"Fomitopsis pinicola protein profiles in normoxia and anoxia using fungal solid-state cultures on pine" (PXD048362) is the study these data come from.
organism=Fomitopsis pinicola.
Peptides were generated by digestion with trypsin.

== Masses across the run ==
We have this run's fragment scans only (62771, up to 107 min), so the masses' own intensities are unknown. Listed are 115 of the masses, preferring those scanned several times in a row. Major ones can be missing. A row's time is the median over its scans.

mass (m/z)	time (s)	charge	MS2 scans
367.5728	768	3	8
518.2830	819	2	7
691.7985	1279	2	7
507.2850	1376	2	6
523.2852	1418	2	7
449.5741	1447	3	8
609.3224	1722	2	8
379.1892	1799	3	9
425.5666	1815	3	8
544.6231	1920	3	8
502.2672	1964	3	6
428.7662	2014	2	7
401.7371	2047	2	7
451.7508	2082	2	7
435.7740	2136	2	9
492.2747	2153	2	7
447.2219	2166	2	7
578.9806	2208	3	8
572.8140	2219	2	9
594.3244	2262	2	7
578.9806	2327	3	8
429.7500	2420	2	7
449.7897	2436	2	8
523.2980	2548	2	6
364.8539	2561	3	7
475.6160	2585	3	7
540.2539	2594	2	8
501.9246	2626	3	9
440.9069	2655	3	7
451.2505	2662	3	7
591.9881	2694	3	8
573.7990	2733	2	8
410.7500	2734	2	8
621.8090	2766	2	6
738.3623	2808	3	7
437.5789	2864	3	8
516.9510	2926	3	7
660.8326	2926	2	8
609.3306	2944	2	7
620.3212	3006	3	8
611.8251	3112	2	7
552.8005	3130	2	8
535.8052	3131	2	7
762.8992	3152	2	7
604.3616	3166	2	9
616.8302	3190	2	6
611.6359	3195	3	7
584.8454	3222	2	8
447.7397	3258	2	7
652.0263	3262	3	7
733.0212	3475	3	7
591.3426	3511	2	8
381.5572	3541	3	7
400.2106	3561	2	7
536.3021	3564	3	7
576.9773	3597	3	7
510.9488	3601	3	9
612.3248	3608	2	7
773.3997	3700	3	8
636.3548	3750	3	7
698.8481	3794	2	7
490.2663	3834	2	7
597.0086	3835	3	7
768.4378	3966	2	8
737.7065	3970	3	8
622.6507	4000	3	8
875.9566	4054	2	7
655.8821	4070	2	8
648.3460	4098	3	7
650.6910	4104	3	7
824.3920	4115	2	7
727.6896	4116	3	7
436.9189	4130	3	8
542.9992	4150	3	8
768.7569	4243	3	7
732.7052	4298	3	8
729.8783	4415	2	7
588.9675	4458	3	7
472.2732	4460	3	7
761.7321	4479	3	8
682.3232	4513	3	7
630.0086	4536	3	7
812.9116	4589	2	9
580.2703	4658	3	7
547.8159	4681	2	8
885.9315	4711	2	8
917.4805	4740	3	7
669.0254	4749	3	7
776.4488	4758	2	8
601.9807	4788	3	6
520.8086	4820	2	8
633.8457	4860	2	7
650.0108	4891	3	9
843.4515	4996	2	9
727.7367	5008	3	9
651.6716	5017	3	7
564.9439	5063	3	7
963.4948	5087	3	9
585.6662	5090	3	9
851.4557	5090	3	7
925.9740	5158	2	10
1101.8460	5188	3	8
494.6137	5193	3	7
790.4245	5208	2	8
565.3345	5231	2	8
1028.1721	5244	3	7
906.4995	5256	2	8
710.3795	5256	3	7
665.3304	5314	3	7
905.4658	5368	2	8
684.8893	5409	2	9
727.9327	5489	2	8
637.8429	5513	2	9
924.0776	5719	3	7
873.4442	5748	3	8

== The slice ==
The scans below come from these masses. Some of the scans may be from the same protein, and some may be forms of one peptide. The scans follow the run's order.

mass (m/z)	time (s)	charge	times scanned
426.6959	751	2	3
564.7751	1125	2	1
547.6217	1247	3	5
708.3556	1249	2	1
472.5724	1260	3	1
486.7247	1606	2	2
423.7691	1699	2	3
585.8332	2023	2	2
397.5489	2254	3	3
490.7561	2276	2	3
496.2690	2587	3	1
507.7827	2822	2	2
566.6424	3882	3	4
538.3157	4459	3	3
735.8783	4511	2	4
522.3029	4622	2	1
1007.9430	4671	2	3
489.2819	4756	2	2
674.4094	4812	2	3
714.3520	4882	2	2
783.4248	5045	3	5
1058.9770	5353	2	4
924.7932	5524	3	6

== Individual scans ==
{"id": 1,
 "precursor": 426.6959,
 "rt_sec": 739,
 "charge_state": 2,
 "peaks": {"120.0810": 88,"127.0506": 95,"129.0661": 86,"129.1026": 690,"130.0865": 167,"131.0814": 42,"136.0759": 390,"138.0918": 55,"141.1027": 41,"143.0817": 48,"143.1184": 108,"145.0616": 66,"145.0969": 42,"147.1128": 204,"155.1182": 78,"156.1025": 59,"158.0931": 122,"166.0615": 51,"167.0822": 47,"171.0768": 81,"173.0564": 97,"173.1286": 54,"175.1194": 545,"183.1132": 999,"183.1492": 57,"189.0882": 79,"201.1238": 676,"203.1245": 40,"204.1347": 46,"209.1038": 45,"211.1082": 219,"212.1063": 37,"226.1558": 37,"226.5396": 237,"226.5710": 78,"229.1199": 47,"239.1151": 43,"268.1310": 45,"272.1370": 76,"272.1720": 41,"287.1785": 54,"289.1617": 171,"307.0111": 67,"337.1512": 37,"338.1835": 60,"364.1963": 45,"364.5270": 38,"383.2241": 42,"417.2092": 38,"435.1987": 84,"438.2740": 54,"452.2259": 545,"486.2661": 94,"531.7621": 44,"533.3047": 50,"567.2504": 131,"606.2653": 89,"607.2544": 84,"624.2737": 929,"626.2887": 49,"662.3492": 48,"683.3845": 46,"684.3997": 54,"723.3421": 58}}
Leading candidate: EVGDYNR [confident, 99%]
From: Cytochrome P450 (FOMPIDRAFT_1023064, S8E9Z2, Fomitopsis schrenkii)
Fragment ions: 136.08 [Imm-Y], 145.06 [int GD-CO], 158.09 [y1-NH3], 173.06 [int GD], 175.12 [y1], 201.12 [a2], 211.11 [b2-H2O], 229.12 [b2], 268.13 [b3-H2O], 272.14 [y2-NH3], 289.16 [y2], 435.20 [y3-NH3], 452.23 [y3], 567.25 [y4], 606.27 [y5-H2O], 624.27 [y5], 723.34 [y6]

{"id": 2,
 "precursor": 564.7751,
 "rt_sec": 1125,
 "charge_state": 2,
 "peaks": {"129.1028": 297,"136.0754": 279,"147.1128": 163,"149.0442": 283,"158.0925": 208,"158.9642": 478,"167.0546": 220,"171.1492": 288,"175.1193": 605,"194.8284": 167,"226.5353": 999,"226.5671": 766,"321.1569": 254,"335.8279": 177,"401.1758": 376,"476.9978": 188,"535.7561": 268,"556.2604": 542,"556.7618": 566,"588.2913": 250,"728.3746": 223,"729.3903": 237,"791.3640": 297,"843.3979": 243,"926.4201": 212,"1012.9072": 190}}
Leading candidate: REDVYAGYR [fairly confident, 90%]
From: Cytochrome P450 (FOMPIDRAFT_1023064, S8E9Z2, Fomitopsis schrenkii)
Fragment ions: 136.08 [Imm-Y], 158.09 [y1-NH3], 175.12 [y1], 321.16 [y2-NH3], 401.18 [b3], 556.26 [precursor-NH3 2+], 556.76 [precursor-NH3 2+ M+1], 728.37 [y6], 791.36 [b7], 843.40 [y7]

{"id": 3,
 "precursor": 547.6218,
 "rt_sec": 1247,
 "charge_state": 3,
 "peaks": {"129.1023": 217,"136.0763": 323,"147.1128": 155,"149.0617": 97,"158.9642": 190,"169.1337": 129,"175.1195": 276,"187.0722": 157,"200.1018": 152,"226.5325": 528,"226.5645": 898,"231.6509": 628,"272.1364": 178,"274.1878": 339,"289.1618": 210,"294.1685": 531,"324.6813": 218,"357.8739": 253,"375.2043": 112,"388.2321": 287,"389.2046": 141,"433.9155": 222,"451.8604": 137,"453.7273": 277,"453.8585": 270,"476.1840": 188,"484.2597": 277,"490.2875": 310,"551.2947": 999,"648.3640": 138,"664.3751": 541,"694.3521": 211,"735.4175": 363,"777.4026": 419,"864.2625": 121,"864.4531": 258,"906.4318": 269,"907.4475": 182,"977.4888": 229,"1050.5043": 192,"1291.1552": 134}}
Leading candidate: RHPVTGEEAIYVNR [confident, 99%]
From: TauD/TfdA-like domain-containing protein (FOMPIDRAFT_1046262, S8FT35, Fomitopsis schrenkii)
Fragment ions: 136.08 [Imm-Y], 175.12 [y1], 187.07 [int GE], 272.14 [y2-NH3], 289.16 [y2], 294.17 [b2], 324.68 [b6 2+], 388.23 [y3], 389.20 [b7 2+], 453.73 [b8 2+], 490.29 [b4], 551.29 [y4], 648.36 [b6], 664.38 [y5], 735.42 [y6], 777.40 [b7], 864.45 [y7], 906.43 [b8], 977.49 [b9], 1050.50 [y9]

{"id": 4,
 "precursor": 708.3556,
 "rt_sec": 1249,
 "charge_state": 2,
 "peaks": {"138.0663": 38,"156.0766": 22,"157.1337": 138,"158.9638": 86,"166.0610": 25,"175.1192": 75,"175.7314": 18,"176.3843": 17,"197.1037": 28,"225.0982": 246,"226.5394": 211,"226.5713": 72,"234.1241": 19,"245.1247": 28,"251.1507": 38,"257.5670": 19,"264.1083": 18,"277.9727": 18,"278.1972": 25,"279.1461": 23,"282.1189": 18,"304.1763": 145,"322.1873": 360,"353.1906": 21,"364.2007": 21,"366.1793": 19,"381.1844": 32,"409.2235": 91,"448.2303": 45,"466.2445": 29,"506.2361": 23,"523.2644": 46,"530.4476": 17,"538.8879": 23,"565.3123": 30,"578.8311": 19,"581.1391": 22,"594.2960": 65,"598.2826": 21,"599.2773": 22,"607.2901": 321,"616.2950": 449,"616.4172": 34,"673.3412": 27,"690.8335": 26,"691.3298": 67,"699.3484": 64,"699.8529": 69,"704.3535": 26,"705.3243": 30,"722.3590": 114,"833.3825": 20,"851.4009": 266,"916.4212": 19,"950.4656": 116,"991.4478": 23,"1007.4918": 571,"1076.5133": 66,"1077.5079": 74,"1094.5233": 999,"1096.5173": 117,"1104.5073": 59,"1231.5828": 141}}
Leading candidate: AIHSGVEQANFSR [confident, 99%]
From: TauD/TfdA-like domain-containing protein (FOMPIDRAFT_1046262, S8FT35, Fomitopsis schrenkii)
Fragment ions: 157.13 [a2], 175.12 [y1], 197.10 [int HS-CO], 225.10 [int HS], 245.12 [y2-NH3], 251.15 [int IH], 264.11 [int HSG-H2O], 282.12 [int HSG], 304.18 [b3-H2O], 322.19 [b3], 409.22 [b4], 448.23 [b5-H2O], 466.24 [b5], 506.24 [y4-NH3], 523.26 [y4], 565.31 [b6], 594.30 [y5], 607.29 [y11-H2O 2+], 616.30 [y11 2+], 699.35 [precursor-H2O 2+], 699.85 [precursor-H2O 2+ M+1], 704.35 [y6-H2O], 722.36 [y6], 851.40 [y7], 950.47 [y8], 1007.49 [b10], 1076.51 [y10-H2O], 1077.51 [y10-H2O M+1], 1094.52 [y10], 1231.58 [y11]

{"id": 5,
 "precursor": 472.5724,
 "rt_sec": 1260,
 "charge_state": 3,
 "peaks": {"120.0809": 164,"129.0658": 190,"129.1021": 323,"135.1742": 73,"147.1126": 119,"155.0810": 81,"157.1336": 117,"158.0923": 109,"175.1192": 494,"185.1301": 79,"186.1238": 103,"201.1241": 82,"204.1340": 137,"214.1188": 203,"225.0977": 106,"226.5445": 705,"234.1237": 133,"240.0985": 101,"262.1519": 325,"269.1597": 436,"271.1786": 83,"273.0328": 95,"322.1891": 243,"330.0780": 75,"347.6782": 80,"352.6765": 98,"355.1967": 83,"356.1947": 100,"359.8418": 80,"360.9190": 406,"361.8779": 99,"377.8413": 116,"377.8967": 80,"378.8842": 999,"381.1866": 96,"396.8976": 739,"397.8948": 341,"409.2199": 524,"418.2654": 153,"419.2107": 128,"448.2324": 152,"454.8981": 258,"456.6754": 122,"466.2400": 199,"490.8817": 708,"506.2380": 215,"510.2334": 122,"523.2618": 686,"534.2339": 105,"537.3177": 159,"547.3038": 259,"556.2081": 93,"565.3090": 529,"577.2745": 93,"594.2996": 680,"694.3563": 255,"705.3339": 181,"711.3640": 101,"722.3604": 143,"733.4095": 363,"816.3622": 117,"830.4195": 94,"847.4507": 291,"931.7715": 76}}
The same neutral mass as scan 4, in a different charge state and at about the same time. Recurring here: that scan's b3, b4, b5, b6, y1, y4, y5 and y6.
Leading candidate: AIHSGVEQANFSR [confident, 99%]
From: TauD/TfdA-like domain-containing protein (FOMPIDRAFT_1046262, S8FT35, Fomitopsis schrenkii)
Fragment ions: 120.08 [Imm-F], 157.13 [a2], 158.09 [y1-NH3], 175.12 [y1], 185.13 [b2], 262.15 [y2], 322.19 [b3], 347.68 [b7 2+], 352.68 [y6-H2O 2+], 381.19 [int HSGV], 409.22 [b4], 448.23 [b5-H2O], 466.24 [b5], 506.24 [y4-NH3], 523.26 [y4], 537.32 [a6], 547.30 [b6-H2O], 565.31 [b6], 577.27 [y5-NH3], 594.30 [y5], 694.36 [b7], 705.33 [y6-NH3], 722.36 [y6]

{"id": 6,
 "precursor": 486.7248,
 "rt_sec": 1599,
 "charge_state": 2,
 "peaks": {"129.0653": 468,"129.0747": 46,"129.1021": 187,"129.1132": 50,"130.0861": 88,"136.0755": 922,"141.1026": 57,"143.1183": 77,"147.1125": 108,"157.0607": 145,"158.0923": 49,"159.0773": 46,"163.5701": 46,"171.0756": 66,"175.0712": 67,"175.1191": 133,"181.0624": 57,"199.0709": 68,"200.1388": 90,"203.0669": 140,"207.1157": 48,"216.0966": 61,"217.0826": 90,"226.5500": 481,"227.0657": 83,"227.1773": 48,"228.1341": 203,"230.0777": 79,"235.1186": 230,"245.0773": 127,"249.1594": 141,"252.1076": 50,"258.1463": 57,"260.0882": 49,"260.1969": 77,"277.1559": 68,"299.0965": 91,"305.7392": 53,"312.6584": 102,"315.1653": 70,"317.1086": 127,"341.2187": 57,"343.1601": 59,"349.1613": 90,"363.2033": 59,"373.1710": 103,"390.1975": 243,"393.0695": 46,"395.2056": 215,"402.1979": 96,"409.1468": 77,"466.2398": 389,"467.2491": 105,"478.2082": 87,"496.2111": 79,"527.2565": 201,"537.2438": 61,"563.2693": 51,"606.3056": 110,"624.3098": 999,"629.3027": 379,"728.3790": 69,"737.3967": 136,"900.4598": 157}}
Against scan 2, the neutral mass is about 156.10 Da lighter. Recurring here: that scan's y1 and y6. Moved by the same mass: scan 2's b3 to 245.08 (b2 here).
Leading candidate: EDVYAGYR [confident, 99%]
From: Cytochrome P450 (FOMPIDRAFT_1023064, S8E9Z2, Fomitopsis schrenkii)
Fragment ions: 129.11 [Imm-R], 136.08 [Imm-Y], 158.09 [y1-NH3], 175.12 [y1], 217.08 [a2], 227.07 [b2-H2O], 245.08 [b2], 395.21 [y3], 466.24 [y4], 478.21 [precursor-NH3 2+], 629.30 [y5], 728.38 [y6]
Further peaks fit a co-eluting peptide: GASDGGIYIPHNEK/3 at m/z 486.57, with 129.07 [b2], 147.11 [y1], 216.10 [b3], 390.20 [y3], 527.26 [y4], 624.31 [y5], 737.40 [y6], 900.46 [y7]

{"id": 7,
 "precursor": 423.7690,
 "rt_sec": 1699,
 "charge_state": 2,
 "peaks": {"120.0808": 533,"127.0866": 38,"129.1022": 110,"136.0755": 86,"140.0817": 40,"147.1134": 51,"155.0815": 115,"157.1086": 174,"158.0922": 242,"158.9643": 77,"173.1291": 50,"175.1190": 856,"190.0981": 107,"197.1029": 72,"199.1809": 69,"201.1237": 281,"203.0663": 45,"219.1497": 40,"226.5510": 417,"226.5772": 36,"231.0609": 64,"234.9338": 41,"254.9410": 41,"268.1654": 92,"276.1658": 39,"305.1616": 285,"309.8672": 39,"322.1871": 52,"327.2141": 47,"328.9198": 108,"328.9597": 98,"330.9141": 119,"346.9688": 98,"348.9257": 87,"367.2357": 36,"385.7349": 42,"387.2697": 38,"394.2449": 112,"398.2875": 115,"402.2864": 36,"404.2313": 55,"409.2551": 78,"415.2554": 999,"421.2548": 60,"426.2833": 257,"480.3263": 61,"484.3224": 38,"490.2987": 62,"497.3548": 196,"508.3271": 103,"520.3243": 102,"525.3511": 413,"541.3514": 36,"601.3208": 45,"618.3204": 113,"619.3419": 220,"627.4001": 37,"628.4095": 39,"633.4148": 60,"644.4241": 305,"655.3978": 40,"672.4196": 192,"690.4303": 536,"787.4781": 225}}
Leading candidate: RGLVVFR [confident, 99%]
From: TauD/TfdA-like domain-containing protein (FOMPIDRAFT_1046262, S8FT35, Fomitopsis schrenkii)
Fragment ions: 120.08 [Imm-F], 157.11 [y1-H2O], 158.09 [y1-NH3], 175.12 [y1], 197.10 [b2-NH3], 305.16 [y2-NH3], 322.19 [y2], 327.21 [b3], 398.29 [a4], 404.23 [y3-NH3], 409.26 [b4-NH3], 415.26 [precursor-NH3 2+], 421.25 [y3], 426.28 [b4], 497.35 [a5], 508.33 [b5-NH3], 520.32 [y4], 525.35 [b5], 633.41 [y5], 644.42 [a6], 655.40 [b6-NH3], 672.42 [b6], 690.43 [y6]

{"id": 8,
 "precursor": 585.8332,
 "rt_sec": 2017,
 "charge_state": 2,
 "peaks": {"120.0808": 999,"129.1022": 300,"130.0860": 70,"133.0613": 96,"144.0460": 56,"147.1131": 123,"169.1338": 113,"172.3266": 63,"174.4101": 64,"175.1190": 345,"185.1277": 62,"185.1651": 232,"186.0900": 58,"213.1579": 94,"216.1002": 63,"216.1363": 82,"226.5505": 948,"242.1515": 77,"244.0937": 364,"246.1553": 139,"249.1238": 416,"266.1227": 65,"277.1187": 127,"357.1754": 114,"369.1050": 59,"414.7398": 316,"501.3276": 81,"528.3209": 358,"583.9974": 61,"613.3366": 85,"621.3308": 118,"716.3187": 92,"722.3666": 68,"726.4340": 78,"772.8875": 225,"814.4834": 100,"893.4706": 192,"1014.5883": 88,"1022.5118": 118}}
Leading candidate: DQLALEVARR [leaning, 80%]
From: TauD/TfdA-like domain-containing protein (FOMPIDRAFT_1046262, S8FT35, Fomitopsis schrenkii), if the peptide is right
Fragment ions: 175.12 [y1], 216.10 [a2], 244.09 [b2], 357.18 [b3], 501.33 [y4], 528.32 [y9 2+], 613.34 [y5-NH3], 726.43 [y6-NH3], 814.48 [y7]

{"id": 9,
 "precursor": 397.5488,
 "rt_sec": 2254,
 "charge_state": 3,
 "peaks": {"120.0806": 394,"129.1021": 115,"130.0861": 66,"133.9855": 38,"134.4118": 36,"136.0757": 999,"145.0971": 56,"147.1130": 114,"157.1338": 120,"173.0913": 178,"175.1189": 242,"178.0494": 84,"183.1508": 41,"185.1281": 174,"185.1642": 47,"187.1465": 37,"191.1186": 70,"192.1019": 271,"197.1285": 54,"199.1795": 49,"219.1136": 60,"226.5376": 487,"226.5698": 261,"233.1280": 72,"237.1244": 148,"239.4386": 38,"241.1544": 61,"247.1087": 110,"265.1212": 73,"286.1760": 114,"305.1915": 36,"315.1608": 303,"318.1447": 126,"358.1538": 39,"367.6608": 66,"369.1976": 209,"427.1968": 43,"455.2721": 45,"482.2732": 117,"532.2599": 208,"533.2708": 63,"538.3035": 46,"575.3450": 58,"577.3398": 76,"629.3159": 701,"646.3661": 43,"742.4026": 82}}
Leading candidate: YTALLPYGHR [confident, 99%]
From: Cytochrome P450 (FOMPIDRAFT_1023064, S8E9Z2, Fomitopsis schrenkii)
Fragment ions: 136.08 [Imm-Y], 145.10 [int TA-CO], 157.13 [int AL-CO], 173.09 [int TA], 175.12 [y1], 185.13 [int AL], 237.12 [a2], 247.11 [b2-H2O], 265.12 [b2], 286.18 [int TAL], 315.16 [y5 2+], 318.14 [b3-H2O], 358.15 [int YGH], 369.20 [y3], 532.26 [y4], 629.32 [y5], 742.40 [y6]

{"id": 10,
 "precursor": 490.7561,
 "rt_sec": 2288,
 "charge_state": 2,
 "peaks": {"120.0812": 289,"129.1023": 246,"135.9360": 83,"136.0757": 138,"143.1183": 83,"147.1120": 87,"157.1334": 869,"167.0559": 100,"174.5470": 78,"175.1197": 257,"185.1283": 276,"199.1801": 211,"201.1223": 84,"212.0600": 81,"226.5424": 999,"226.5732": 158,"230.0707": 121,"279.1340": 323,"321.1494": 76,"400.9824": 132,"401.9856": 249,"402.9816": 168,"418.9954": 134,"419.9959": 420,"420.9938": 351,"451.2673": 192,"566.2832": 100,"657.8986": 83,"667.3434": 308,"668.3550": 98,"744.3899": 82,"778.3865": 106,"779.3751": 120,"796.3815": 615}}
Leading candidate: ALETDLYR [confident, 98%]
From: Cytochrome P450 (FOMPIDRAFT_1023064, S8E9Z2, Fomitopsis schrenkii)
Fragment ions: 136.08 [Imm-Y], 157.13 [a2], 175.12 [y1], 185.13 [b2], 321.15 [y2-NH3], 451.27 [y3], 566.28 [y4], 667.34 [y5], 778.39 [y6-H2O], 796.38 [y6]

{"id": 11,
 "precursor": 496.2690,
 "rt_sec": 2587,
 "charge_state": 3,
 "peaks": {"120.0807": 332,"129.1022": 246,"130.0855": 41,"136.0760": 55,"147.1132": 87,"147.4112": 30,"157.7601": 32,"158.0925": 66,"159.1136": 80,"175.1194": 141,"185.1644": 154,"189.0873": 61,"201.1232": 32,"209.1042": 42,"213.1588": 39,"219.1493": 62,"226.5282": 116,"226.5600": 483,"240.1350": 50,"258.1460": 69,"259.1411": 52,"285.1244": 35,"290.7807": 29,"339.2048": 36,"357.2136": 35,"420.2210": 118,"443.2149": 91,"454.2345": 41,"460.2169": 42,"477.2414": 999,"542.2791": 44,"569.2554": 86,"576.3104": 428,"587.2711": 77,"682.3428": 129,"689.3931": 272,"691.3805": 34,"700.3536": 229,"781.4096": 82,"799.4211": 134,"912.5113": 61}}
Leading candidate: no reliable match
Some peaks fit a peptide that may have been co-isolated: EKVDDIVLVGGSTR/3 at m/z 496.61, with 175.12 [y1], 258.15 [b2], 357.21 [b3], 420.22 [y4], 477.24 [y5], 576.31 [y6], 587.27 [b5], 689.39 [y7], 700.35 [b6], 799.42 [b7]

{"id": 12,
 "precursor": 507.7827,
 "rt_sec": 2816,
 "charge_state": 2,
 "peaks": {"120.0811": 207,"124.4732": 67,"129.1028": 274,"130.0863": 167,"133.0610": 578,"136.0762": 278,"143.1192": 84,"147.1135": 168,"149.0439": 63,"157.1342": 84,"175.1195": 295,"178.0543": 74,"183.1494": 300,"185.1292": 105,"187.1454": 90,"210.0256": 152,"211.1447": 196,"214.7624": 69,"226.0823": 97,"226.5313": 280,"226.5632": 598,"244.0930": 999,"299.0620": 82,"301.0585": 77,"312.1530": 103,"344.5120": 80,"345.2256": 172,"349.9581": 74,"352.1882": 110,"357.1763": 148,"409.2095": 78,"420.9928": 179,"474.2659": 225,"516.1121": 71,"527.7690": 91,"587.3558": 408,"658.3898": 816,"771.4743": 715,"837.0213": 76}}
Leading candidate: DQLALEVAR [confident, 99%]
From: TauD/TfdA-like domain-containing protein (FOMPIDRAFT_1046262, S8FT35, Fomitopsis schrenkii)
Fragment ions: 157.13 [int LA-CO], 175.12 [y1], 185.13 [int LA], 226.08 [b2-H2O], 244.09 [b2], 345.23 [y3], 357.18 [b3], 474.27 [y4], 587.36 [y5], 658.39 [y6], 771.47 [y7]

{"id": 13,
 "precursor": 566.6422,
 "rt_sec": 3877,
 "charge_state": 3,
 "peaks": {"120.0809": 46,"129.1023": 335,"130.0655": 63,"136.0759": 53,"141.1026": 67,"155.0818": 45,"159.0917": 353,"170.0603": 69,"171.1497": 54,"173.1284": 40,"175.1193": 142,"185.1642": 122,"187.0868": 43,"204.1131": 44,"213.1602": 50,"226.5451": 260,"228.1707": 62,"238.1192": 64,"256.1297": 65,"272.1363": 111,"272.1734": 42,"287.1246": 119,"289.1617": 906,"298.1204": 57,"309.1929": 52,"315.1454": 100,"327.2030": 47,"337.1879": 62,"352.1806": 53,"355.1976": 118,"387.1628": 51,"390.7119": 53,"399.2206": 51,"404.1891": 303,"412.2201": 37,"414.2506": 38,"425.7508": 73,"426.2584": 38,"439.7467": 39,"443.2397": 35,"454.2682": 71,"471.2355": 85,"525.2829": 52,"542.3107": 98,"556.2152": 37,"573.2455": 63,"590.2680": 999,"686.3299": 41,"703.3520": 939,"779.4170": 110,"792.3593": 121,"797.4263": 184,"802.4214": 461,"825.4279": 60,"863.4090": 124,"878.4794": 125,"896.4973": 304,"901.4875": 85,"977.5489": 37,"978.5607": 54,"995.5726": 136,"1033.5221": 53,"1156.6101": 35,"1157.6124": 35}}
Leading candidate: VKWQPGTVVLWDNR [confident, 98%]
From: TauD/TfdA-like domain-containing protein (FOMPIDRAFT_1046262, S8FT35, Fomitopsis schrenkii)
Fragment ions: 155.08 [int PG], 159.09 [Imm-W], 175.12 [y1], 185.16 [int VL-CO], 213.16 [int VL], 228.17 [b2], 238.12 [int PGT-H2O], 256.13 [int PGT], 272.14 [y2-NH3], 287.12 [y4-NH3 2+], 289.16 [y2], 315.15 [int WQ], 352.18 [y5 2+], 355.20 [int PGTV], 387.16 [y3-NH3], 399.22 [b7 2+], 404.19 [y3], 414.25 [b3], 439.75 [b8-H2O 2+], 443.24 [int KWQ], 454.27 [int PGTVV], 525.28 [b4-NH3], 542.31 [b4], 573.25 [y4-NH3], 590.27 [y4], 686.33 [y5-NH3], 703.35 [y5], 779.42 [b7-H2O], 797.43 [b7], 802.42 [y6], 896.50 [b8], 901.49 [y7], 977.55 [b9-H2O], 995.57 [b9], 1156.61 [y10], 1157.61 [y10 M+1]

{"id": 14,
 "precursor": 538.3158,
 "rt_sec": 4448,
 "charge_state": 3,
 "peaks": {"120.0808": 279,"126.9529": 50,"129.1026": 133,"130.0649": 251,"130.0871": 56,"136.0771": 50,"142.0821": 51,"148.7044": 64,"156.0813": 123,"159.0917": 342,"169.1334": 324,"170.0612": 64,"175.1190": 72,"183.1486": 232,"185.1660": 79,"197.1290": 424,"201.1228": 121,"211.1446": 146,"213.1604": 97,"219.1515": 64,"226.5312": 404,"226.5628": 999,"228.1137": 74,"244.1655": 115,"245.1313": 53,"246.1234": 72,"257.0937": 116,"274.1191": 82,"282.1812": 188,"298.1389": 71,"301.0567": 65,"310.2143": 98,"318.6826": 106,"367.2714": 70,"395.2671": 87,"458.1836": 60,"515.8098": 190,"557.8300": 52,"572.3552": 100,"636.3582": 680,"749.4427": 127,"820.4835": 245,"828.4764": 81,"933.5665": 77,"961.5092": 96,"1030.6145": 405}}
Leading candidate: WSPVLPIALPHQVR [confident, 99%]
From: Cytochrome P450 (FOMPIDRAFT_1023064, S8E9Z2, Fomitopsis schrenkii)
Fragment ions: 159.09 [Imm-W], 175.12 [y1], 246.12 [a2], 274.12 [b2], 282.18 [int PIA], 310.21 [int PVL], 318.68 [y5 2+], 395.27 [int LPIA], 515.81 [y9 2+], 572.36 [y10 2+], 636.36 [y5], 749.44 [y6], 820.48 [y7], 933.57 [y8], 1030.61 [y9]

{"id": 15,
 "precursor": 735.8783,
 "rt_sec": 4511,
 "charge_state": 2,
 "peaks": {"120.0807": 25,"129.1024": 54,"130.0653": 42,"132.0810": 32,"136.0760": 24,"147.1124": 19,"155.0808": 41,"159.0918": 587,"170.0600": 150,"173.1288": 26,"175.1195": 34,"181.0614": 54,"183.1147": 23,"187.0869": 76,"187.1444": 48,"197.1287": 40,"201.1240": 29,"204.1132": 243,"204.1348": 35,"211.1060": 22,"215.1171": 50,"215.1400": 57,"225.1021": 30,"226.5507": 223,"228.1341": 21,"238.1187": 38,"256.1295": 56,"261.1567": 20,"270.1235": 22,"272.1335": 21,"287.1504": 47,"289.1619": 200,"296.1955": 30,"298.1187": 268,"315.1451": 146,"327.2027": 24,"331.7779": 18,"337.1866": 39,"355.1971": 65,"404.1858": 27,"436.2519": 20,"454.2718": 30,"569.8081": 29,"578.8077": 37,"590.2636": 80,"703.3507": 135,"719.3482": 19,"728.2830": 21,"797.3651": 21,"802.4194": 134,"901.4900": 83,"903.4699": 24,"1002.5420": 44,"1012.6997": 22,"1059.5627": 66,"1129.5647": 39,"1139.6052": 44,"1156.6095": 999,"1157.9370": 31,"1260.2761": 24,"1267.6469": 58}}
Against scan 13, this peptide measures about 227.16 Da lighter. Shared peaks include scan 13's y1, y2, y3, y4, y5, y6, y7 and y10. Moved by the same mass: scan 13's b4 to 315.15 (b2 here).
Leading candidate: WQPGTVVLWDNR [confident, 99%]
From: TauD/TfdA-like domain-containing protein (FOMPIDRAFT_1046262, S8FT35, Fomitopsis schrenkii)
Fragment ions: 155.08 [int PG], 159.09 [Imm-W], 173.13 [int TV-CO], 175.12 [y1], 183.11 [int TV-H2O], 201.12 [int TV], 238.12 [int PGT-H2O], 256.13 [int PGT], 272.13 [y2-NH3], 287.15 [a2], 289.16 [y2], 298.12 [b2-NH3], 315.15 [b2], 355.20 [int PGTV], 404.19 [y3], 569.81 [y10-H2O 2+], 578.81 [y10 2+], 590.26 [y4], 703.35 [y5], 802.42 [y6], 901.49 [y7], 1002.54 [y8], 1059.56 [y9], 1156.61 [y10], 1267.65 [y11-NH3]

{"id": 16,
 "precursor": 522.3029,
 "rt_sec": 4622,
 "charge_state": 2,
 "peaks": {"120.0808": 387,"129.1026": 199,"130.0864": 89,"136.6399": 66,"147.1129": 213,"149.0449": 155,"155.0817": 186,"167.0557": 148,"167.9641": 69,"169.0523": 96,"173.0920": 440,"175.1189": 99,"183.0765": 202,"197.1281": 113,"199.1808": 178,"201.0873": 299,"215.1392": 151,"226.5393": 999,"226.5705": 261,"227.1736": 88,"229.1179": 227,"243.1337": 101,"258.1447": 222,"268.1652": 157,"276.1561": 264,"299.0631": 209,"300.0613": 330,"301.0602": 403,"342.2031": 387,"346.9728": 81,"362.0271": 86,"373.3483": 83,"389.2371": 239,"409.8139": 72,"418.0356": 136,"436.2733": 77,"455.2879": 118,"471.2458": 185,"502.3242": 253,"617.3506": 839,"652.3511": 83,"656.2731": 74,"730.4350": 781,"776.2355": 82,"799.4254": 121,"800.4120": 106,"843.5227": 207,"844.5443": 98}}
Leading candidate: EAIIDLLEK [fairly confident, 95%]; alternatively EAILDLLEK [doubtful, 5%]
Leucine and isoleucine cannot be told apart here.
From: Cytochrome P450 (FOMPIDRAFT_1023064, S8E9Z2, Fomitopsis schrenkii)
Fragment ions for the leading candidate: 129.10 [y1-H2O], 130.09 [y1-NH3], 147.11 [y1], 173.09 [a2], 183.08 [b2-H2O], 201.09 [b2], 258.14 [y2-H2O], 276.16 [y2], 342.20 [int IID], 389.24 [y3], 455.29 [int IIDL], 471.25 [int DLLE], 502.32 [y4], 617.35 [y5], 730.44 [y6], 843.52 [y7]

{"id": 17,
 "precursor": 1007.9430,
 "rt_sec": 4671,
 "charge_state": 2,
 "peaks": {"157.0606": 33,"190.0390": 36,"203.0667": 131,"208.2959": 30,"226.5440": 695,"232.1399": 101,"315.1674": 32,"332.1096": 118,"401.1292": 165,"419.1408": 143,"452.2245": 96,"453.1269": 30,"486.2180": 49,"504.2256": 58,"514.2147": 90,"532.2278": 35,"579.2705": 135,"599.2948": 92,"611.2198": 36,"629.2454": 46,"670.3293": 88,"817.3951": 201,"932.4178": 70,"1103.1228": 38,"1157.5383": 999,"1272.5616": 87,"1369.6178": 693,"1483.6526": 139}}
Leading candidate: SDESLNPDPQDFAFGYGR [confident, 99%]
From: Cytochrome P450 (FOMPIDRAFT_1023064, S8E9Z2, Fomitopsis schrenkii)
Fragment ions: 203.07 [b2], 232.14 [y2], 315.17 [int SLN], 332.11 [b3], 401.13 [b4-H2O], 419.14 [b4], 452.22 [y4], 504.23 [a5], 514.21 [b5-H2O], 532.23 [b5], 579.27 [y10 2+], 599.29 [y5], 629.25 [b6-NH3], 670.33 [y6], 817.40 [y7], 932.42 [y8], 1157.54 [y10], 1272.56 [y11], 1369.62 [y12], 1483.65 [y13]

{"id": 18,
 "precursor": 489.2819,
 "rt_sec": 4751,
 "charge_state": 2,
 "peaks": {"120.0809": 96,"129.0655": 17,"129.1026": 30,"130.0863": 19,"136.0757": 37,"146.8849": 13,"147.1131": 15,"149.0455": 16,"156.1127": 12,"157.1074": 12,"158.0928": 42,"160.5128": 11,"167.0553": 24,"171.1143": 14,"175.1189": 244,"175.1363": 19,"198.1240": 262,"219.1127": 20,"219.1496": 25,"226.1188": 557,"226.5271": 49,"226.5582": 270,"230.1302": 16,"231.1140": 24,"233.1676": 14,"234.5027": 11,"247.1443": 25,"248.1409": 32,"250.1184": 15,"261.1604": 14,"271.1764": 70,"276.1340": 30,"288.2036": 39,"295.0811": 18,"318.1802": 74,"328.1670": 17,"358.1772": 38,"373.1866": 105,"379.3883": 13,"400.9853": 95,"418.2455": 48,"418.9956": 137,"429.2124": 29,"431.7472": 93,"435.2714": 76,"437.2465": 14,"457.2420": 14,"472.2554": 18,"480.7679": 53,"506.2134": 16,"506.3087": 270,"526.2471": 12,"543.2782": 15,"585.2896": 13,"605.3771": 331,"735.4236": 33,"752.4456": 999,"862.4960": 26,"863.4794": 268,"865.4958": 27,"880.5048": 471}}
Leading candidate: PQFVAFLR [confident, 99%]
From: TauD/TfdA-like domain-containing protein (FOMPIDRAFT_1046262, S8FT35, Fomitopsis schrenkii)
Fragment ions: 120.08 [Imm-F], 157.11 [y1-H2O], 158.09 [y1-NH3], 171.11 [int VA], 175.12 [y1], 198.12 [a2], 219.11 [int AF], 219.15 [int FV-CO], 226.12 [b2], 247.14 [int FV], 248.14 [int QF-CO], 261.16 [int FL], 271.18 [y2-NH3], 276.13 [int QF], 288.20 [y2], 318.18 [int FVA], 373.19 [b3], 418.25 [y3-NH3], 435.27 [y3], 472.26 [b4], 480.77 [precursor-NH3 2+], 506.31 [y4], 605.38 [y5], 735.42 [y6-NH3], 752.45 [y6], 863.48 [y7-NH3], 880.50 [y7]

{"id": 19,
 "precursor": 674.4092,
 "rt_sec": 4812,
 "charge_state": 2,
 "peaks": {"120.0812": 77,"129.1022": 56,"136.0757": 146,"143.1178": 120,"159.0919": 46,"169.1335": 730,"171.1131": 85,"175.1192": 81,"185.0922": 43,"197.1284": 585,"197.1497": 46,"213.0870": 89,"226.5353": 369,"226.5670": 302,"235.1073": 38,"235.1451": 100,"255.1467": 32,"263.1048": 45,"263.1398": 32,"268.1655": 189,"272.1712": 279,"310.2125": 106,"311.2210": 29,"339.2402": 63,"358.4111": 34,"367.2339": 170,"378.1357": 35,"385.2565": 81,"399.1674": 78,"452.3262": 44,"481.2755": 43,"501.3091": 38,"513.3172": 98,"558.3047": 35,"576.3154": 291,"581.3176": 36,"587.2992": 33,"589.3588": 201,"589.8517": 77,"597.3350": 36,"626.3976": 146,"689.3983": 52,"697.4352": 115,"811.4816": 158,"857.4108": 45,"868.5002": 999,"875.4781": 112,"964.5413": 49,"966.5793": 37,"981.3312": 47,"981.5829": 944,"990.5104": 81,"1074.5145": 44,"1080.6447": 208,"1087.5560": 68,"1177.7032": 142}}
Leading candidate: GLPVLGNALQIPR [confident, 99%]
From: Cytochrome P450 (FOMPIDRAFT_1023064, S8E9Z2, Fomitopsis schrenkii)
Fragment ions: 143.12 [a2], 169.13 [int PV-CO], 171.11 [b2], 175.12 [y1], 197.13 [int PV], 255.15 [y2-NH3], 268.17 [b3], 272.17 [y2], 310.21 [int LPV], 339.24 [a4], 367.23 [b4], 385.26 [y3], 481.28 [int PVLGN], 513.32 [y4], 589.36 [y11 2+], 626.40 [y5], 697.44 [y6], 811.48 [y7], 868.50 [y8], 981.58 [y9], 1080.64 [y10], 1177.70 [y11]
Further peaks fit a co-eluting peptide: YVPDWLPGAGFK/2 at m/z 675.35, with 263.14 [b2], 576.32 [y6], 689.40 [y7], 875.48 [y8], 990.51 [y9], 1087.56 [y10]

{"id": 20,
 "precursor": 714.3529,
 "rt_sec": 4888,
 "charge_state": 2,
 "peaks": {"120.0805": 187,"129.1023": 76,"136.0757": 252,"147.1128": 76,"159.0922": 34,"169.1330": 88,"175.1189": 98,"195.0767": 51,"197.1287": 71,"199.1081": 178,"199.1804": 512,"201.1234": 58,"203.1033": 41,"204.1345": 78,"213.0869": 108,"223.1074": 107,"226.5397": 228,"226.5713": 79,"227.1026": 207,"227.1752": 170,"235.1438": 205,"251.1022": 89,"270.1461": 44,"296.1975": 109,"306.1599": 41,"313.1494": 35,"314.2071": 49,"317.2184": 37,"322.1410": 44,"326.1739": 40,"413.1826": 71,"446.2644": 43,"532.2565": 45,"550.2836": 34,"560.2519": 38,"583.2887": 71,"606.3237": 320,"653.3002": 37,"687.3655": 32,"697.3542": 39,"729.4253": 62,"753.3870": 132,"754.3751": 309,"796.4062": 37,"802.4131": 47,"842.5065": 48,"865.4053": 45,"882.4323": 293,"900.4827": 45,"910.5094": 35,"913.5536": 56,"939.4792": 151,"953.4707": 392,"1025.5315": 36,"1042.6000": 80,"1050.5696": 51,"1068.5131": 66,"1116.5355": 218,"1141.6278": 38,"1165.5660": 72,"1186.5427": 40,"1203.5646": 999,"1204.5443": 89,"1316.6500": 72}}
Leading candidate: YVPEWFPGASFK [confident, 99%]
From: Cytochrome P450 (FOMPIDRAFT_1023064, S8E9Z2, Fomitopsis schrenkii)
Fragment ions: 120.08 [Imm-F], 129.10 [y1-H2O], 136.08 [Imm-Y], 147.11 [y1], 159.09 [Imm-W], 235.14 [a2], 313.15 [int PGAS], 413.18 [int PEW], 560.25 [int PEWF], 583.29 [y10 2+], 606.32 [y6], 753.39 [y7], 939.48 [y8], 1068.51 [y9], 1165.57 [y10]

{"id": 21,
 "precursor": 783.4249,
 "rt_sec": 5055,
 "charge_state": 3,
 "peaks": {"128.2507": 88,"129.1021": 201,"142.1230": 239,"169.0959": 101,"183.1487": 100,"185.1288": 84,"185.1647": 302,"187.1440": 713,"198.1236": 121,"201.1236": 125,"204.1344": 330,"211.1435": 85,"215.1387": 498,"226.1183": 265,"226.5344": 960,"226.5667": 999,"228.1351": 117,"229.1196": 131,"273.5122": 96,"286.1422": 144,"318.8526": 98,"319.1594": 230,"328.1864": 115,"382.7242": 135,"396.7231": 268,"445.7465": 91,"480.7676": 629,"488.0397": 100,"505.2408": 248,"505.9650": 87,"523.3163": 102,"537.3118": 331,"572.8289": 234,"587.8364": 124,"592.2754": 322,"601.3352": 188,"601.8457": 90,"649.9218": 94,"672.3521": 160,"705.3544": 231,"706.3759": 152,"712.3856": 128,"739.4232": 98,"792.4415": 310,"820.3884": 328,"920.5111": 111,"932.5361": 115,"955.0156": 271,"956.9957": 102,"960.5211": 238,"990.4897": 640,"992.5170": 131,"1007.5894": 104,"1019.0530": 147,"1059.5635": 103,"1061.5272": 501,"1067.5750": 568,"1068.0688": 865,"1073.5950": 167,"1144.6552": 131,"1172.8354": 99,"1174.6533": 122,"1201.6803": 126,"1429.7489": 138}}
Leading candidate: ITPQAERPIPALAGLDLSWDGK [confident, 99%]
From: TauD/TfdA-like domain-containing protein (FOMPIDRAFT_1046262, S8FT35, Fomitopsis schrenkii)
Fragment ions: 129.10 [y1-H2O], 187.14 [a2], 204.13 [y2], 215.14 [b2], 286.14 [int GLD], 319.16 [y3], 505.24 [y4], 587.84 [b11 2+], 592.28 [y5], 705.35 [y6], 820.39 [y7], 955.02 [y18 2+], 990.49 [y9], 1019.05 [y19 2+], 1061.53 [y10], 1067.58 [y20 2+], 1068.07 [y20 2+ M+1], 1174.65 [b11]

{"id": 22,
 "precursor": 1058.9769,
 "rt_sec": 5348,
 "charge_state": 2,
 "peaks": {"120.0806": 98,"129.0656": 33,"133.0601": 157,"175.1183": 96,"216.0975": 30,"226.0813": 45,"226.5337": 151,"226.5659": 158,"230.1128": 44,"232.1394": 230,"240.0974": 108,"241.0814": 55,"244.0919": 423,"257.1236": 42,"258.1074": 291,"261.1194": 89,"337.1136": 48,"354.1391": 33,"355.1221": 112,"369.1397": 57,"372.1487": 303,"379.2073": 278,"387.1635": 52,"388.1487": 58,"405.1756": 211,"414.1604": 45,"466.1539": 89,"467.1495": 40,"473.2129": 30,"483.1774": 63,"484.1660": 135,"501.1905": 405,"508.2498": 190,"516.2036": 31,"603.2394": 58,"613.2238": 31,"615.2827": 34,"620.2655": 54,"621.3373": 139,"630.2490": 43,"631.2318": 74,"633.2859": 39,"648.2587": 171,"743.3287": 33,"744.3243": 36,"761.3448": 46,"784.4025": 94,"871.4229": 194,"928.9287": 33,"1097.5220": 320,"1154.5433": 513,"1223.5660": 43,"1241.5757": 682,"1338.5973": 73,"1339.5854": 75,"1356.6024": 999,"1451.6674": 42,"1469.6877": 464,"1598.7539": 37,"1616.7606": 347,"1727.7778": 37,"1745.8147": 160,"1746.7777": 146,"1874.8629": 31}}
Leading candidate: DQQEFIDSGP(ox)EAYLEFGR [doubtful, 35%]
From: TauD/TfdA-like domain-containing protein (FOMPIDRAFT_1046262, S8FT35, Fomitopsis schrenkii), if the peptide is right
Fragment ions: 120.08 [Imm-F], 175.12 [y1], 216.10 [a2], 226.08 [b2-H2O], 230.11 [int QE-CO], 232.14 [y2], 240.10 [int QE-H2O], 244.09 [b2], 257.12 [int QQ], 258.11 [int QE], 354.14 [b3-H2O], 355.12 [b3-NH3], 372.15 [b3], 379.21 [y3], 387.16 [int QEF-H2O], 405.18 [int QEF], 483.18 [b4-H2O], 484.17 [b4-NH3], 501.19 [b4], 508.25 [y4], 620.27 [a5], 621.34 [y5], 630.25 [b5-H2O], 631.23 [b5-NH3], 648.26 [b5], 743.33 [b6-H2O], 744.32 [b6-NH3], 761.34 [b6], 784.40 [y6], 1097.52 [y9], 1154.54 [y10], 1223.57 [y11-H2O], 1241.58 [y11], 1338.60 [y12-H2O], 1339.59 [y12-NH3], 1356.60 [y12], 1451.67 [y13-H2O], 1469.69 [y13], 1598.75 [y14-H2O], 1616.76 [y14], 1727.78 [y15-H2O]

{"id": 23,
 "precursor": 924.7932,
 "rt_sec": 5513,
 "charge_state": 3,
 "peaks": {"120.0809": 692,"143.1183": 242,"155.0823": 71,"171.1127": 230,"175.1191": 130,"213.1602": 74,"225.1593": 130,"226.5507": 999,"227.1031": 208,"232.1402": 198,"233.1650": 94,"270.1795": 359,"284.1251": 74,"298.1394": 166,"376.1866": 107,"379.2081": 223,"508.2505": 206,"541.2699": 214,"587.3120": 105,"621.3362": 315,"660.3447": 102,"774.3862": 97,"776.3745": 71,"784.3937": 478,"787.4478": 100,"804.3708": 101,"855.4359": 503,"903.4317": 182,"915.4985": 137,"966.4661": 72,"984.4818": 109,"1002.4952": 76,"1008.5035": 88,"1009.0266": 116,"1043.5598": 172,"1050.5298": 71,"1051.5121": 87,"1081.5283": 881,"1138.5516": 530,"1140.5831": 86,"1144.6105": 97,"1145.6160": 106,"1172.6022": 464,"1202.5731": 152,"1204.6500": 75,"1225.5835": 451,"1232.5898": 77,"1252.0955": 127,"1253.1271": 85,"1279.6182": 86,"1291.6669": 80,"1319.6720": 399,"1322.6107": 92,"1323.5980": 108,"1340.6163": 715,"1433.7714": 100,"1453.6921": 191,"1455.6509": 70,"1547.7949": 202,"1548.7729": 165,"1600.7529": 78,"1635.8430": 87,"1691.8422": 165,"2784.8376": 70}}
Leading candidate: GLVVFRDQQEFIDSGPEAYLEFGR [confident, 99%]
From: TauD/TfdA-like domain-containing protein (FOMPIDRAFT_1046262, S8FT35, Fomitopsis schrenkii)
Fragment ions: 120.08 [Imm-F], 143.12 [a2], 155.08 [int GP], 171.11 [b2], 175.12 [y1], 213.16 [int LV], 227.10 [int PE], 232.14 [y2], 270.18 [b3], 284.13 [int GPE], 298.14 [int PEA], 376.19 [int FID], 379.21 [y3], 508.25 [y4], 541.27 [y9 2+], 621.34 [y5], 660.34 [b11 2+], 774.39 [b13 2+], 784.39 [y6], 787.45 [b7], 855.44 [y7], 915.50 [b8], 966.47 [y8-H2O], 984.48 [y8], 1043.56 [b9], 1081.53 [y9], 1138.55 [y10], 1144.61 [a10], 1145.62 [a10 M+1], 1172.60 [b10], 1202.57 [y20 2+], 1225.58 [y11], 1252.10 [y21 2+], 1319.67 [b11], 1322.61 [y12-H2O], 1323.60 [y12-NH3], 1340.62 [y12], 1453.69 [y13], 1547.79 [b13], 1600.75 [y14], 1691.84 [b15]

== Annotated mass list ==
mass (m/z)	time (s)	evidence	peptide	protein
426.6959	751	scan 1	EVGDYNR	Cytochrome P450 (S8E9Z2)
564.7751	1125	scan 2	REDVYAGYR	Cytochrome P450 (S8E9Z2)
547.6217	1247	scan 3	RHPVTGEEAIYVNR	TauD/TfdA-like domain-containing protein (S8FT35)
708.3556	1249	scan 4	AIHSGVEQANFSR	TauD/TfdA-like domain-containing protein (S8FT35)
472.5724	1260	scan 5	AIHSGVEQANFSR	TauD/TfdA-like domain-containing protein (S8FT35)
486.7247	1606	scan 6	EDVYAGYR	Cytochrome P450 (S8E9Z2)
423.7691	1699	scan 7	RGLVVFR	TauD/TfdA-like domain-containing protein (S8FT35)
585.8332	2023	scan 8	DQLALEVARR (uncertain)	TauD/TfdA-like domain-containing protein (S8FT35), if the peptide is right
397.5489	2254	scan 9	YTALLPYGHR	Cytochrome P450 (S8E9Z2)
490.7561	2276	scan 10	ALETDLYR	Cytochrome P450 (S8E9Z2)
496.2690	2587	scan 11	no label	-
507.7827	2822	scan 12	DQLALEVAR	TauD/TfdA-like domain-containing protein (S8FT35)
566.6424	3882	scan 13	VKWQPGTVVLWDNR	TauD/TfdA-like domain-containing protein (S8FT35)
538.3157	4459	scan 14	WSPVLPIALPHQVR	Cytochrome P450 (S8E9Z2)
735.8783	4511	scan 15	WQPGTVVLWDNR	TauD/TfdA-like domain-containing protein (S8FT35)
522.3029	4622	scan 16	EAIIDLLEK	Cytochrome P450 (S8E9Z2)
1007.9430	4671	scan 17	SDESLNPDPQDFAFGYGR	Cytochrome P450 (S8E9Z2)
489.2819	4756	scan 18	PQFVAFLR	TauD/TfdA-like domain-containing protein (S8FT35)
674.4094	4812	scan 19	GLPVLGNALQIPR	Cytochrome P450 (S8E9Z2)
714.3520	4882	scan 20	YVPEWFPGASFK	Cytochrome P450 (S8E9Z2)
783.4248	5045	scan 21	ITPQAERPIPALAGLDLSWDGK	TauD/TfdA-like domain-containing protein (S8FT35)
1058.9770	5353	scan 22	DQQEFIDSGP(ox)EAYLEFGR (only a guess)	TauD/TfdA-like domain-containing protein (S8FT35), if the peptide is right
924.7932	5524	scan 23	GLVVFRDQQEFIDSGPEAYLEFGR	TauD/TfdA-like domain-containing protein (S8FT35)

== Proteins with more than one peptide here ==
- Scans 1, 2, 6, 9, 10, 14, 16, 17, 19 and 20: 10 peptides of Cytochrome P450 (FOMPIDRAFT_1023064, S8E9Z2, Fomitopsis schrenkii). These scans cover residues 32-44, 78-86, 109-118, 218-229, 234-248, 352-374 and 410-427 of its 499 residues.
- Scans 3, 4, 5, 7, 12, 13, 15, 18, 21 and 23: 9 peptides of TauD/TfdA-like domain-containing protein (FOMPIDRAFT_1046262, S8FT35, Fomitopsis schrenkii). These scans cover residues 108-141, 227-234, 238-250, 272-285, 320-333 and 355-376 of its 380 residues. Scans 8 and 22 may belong here too.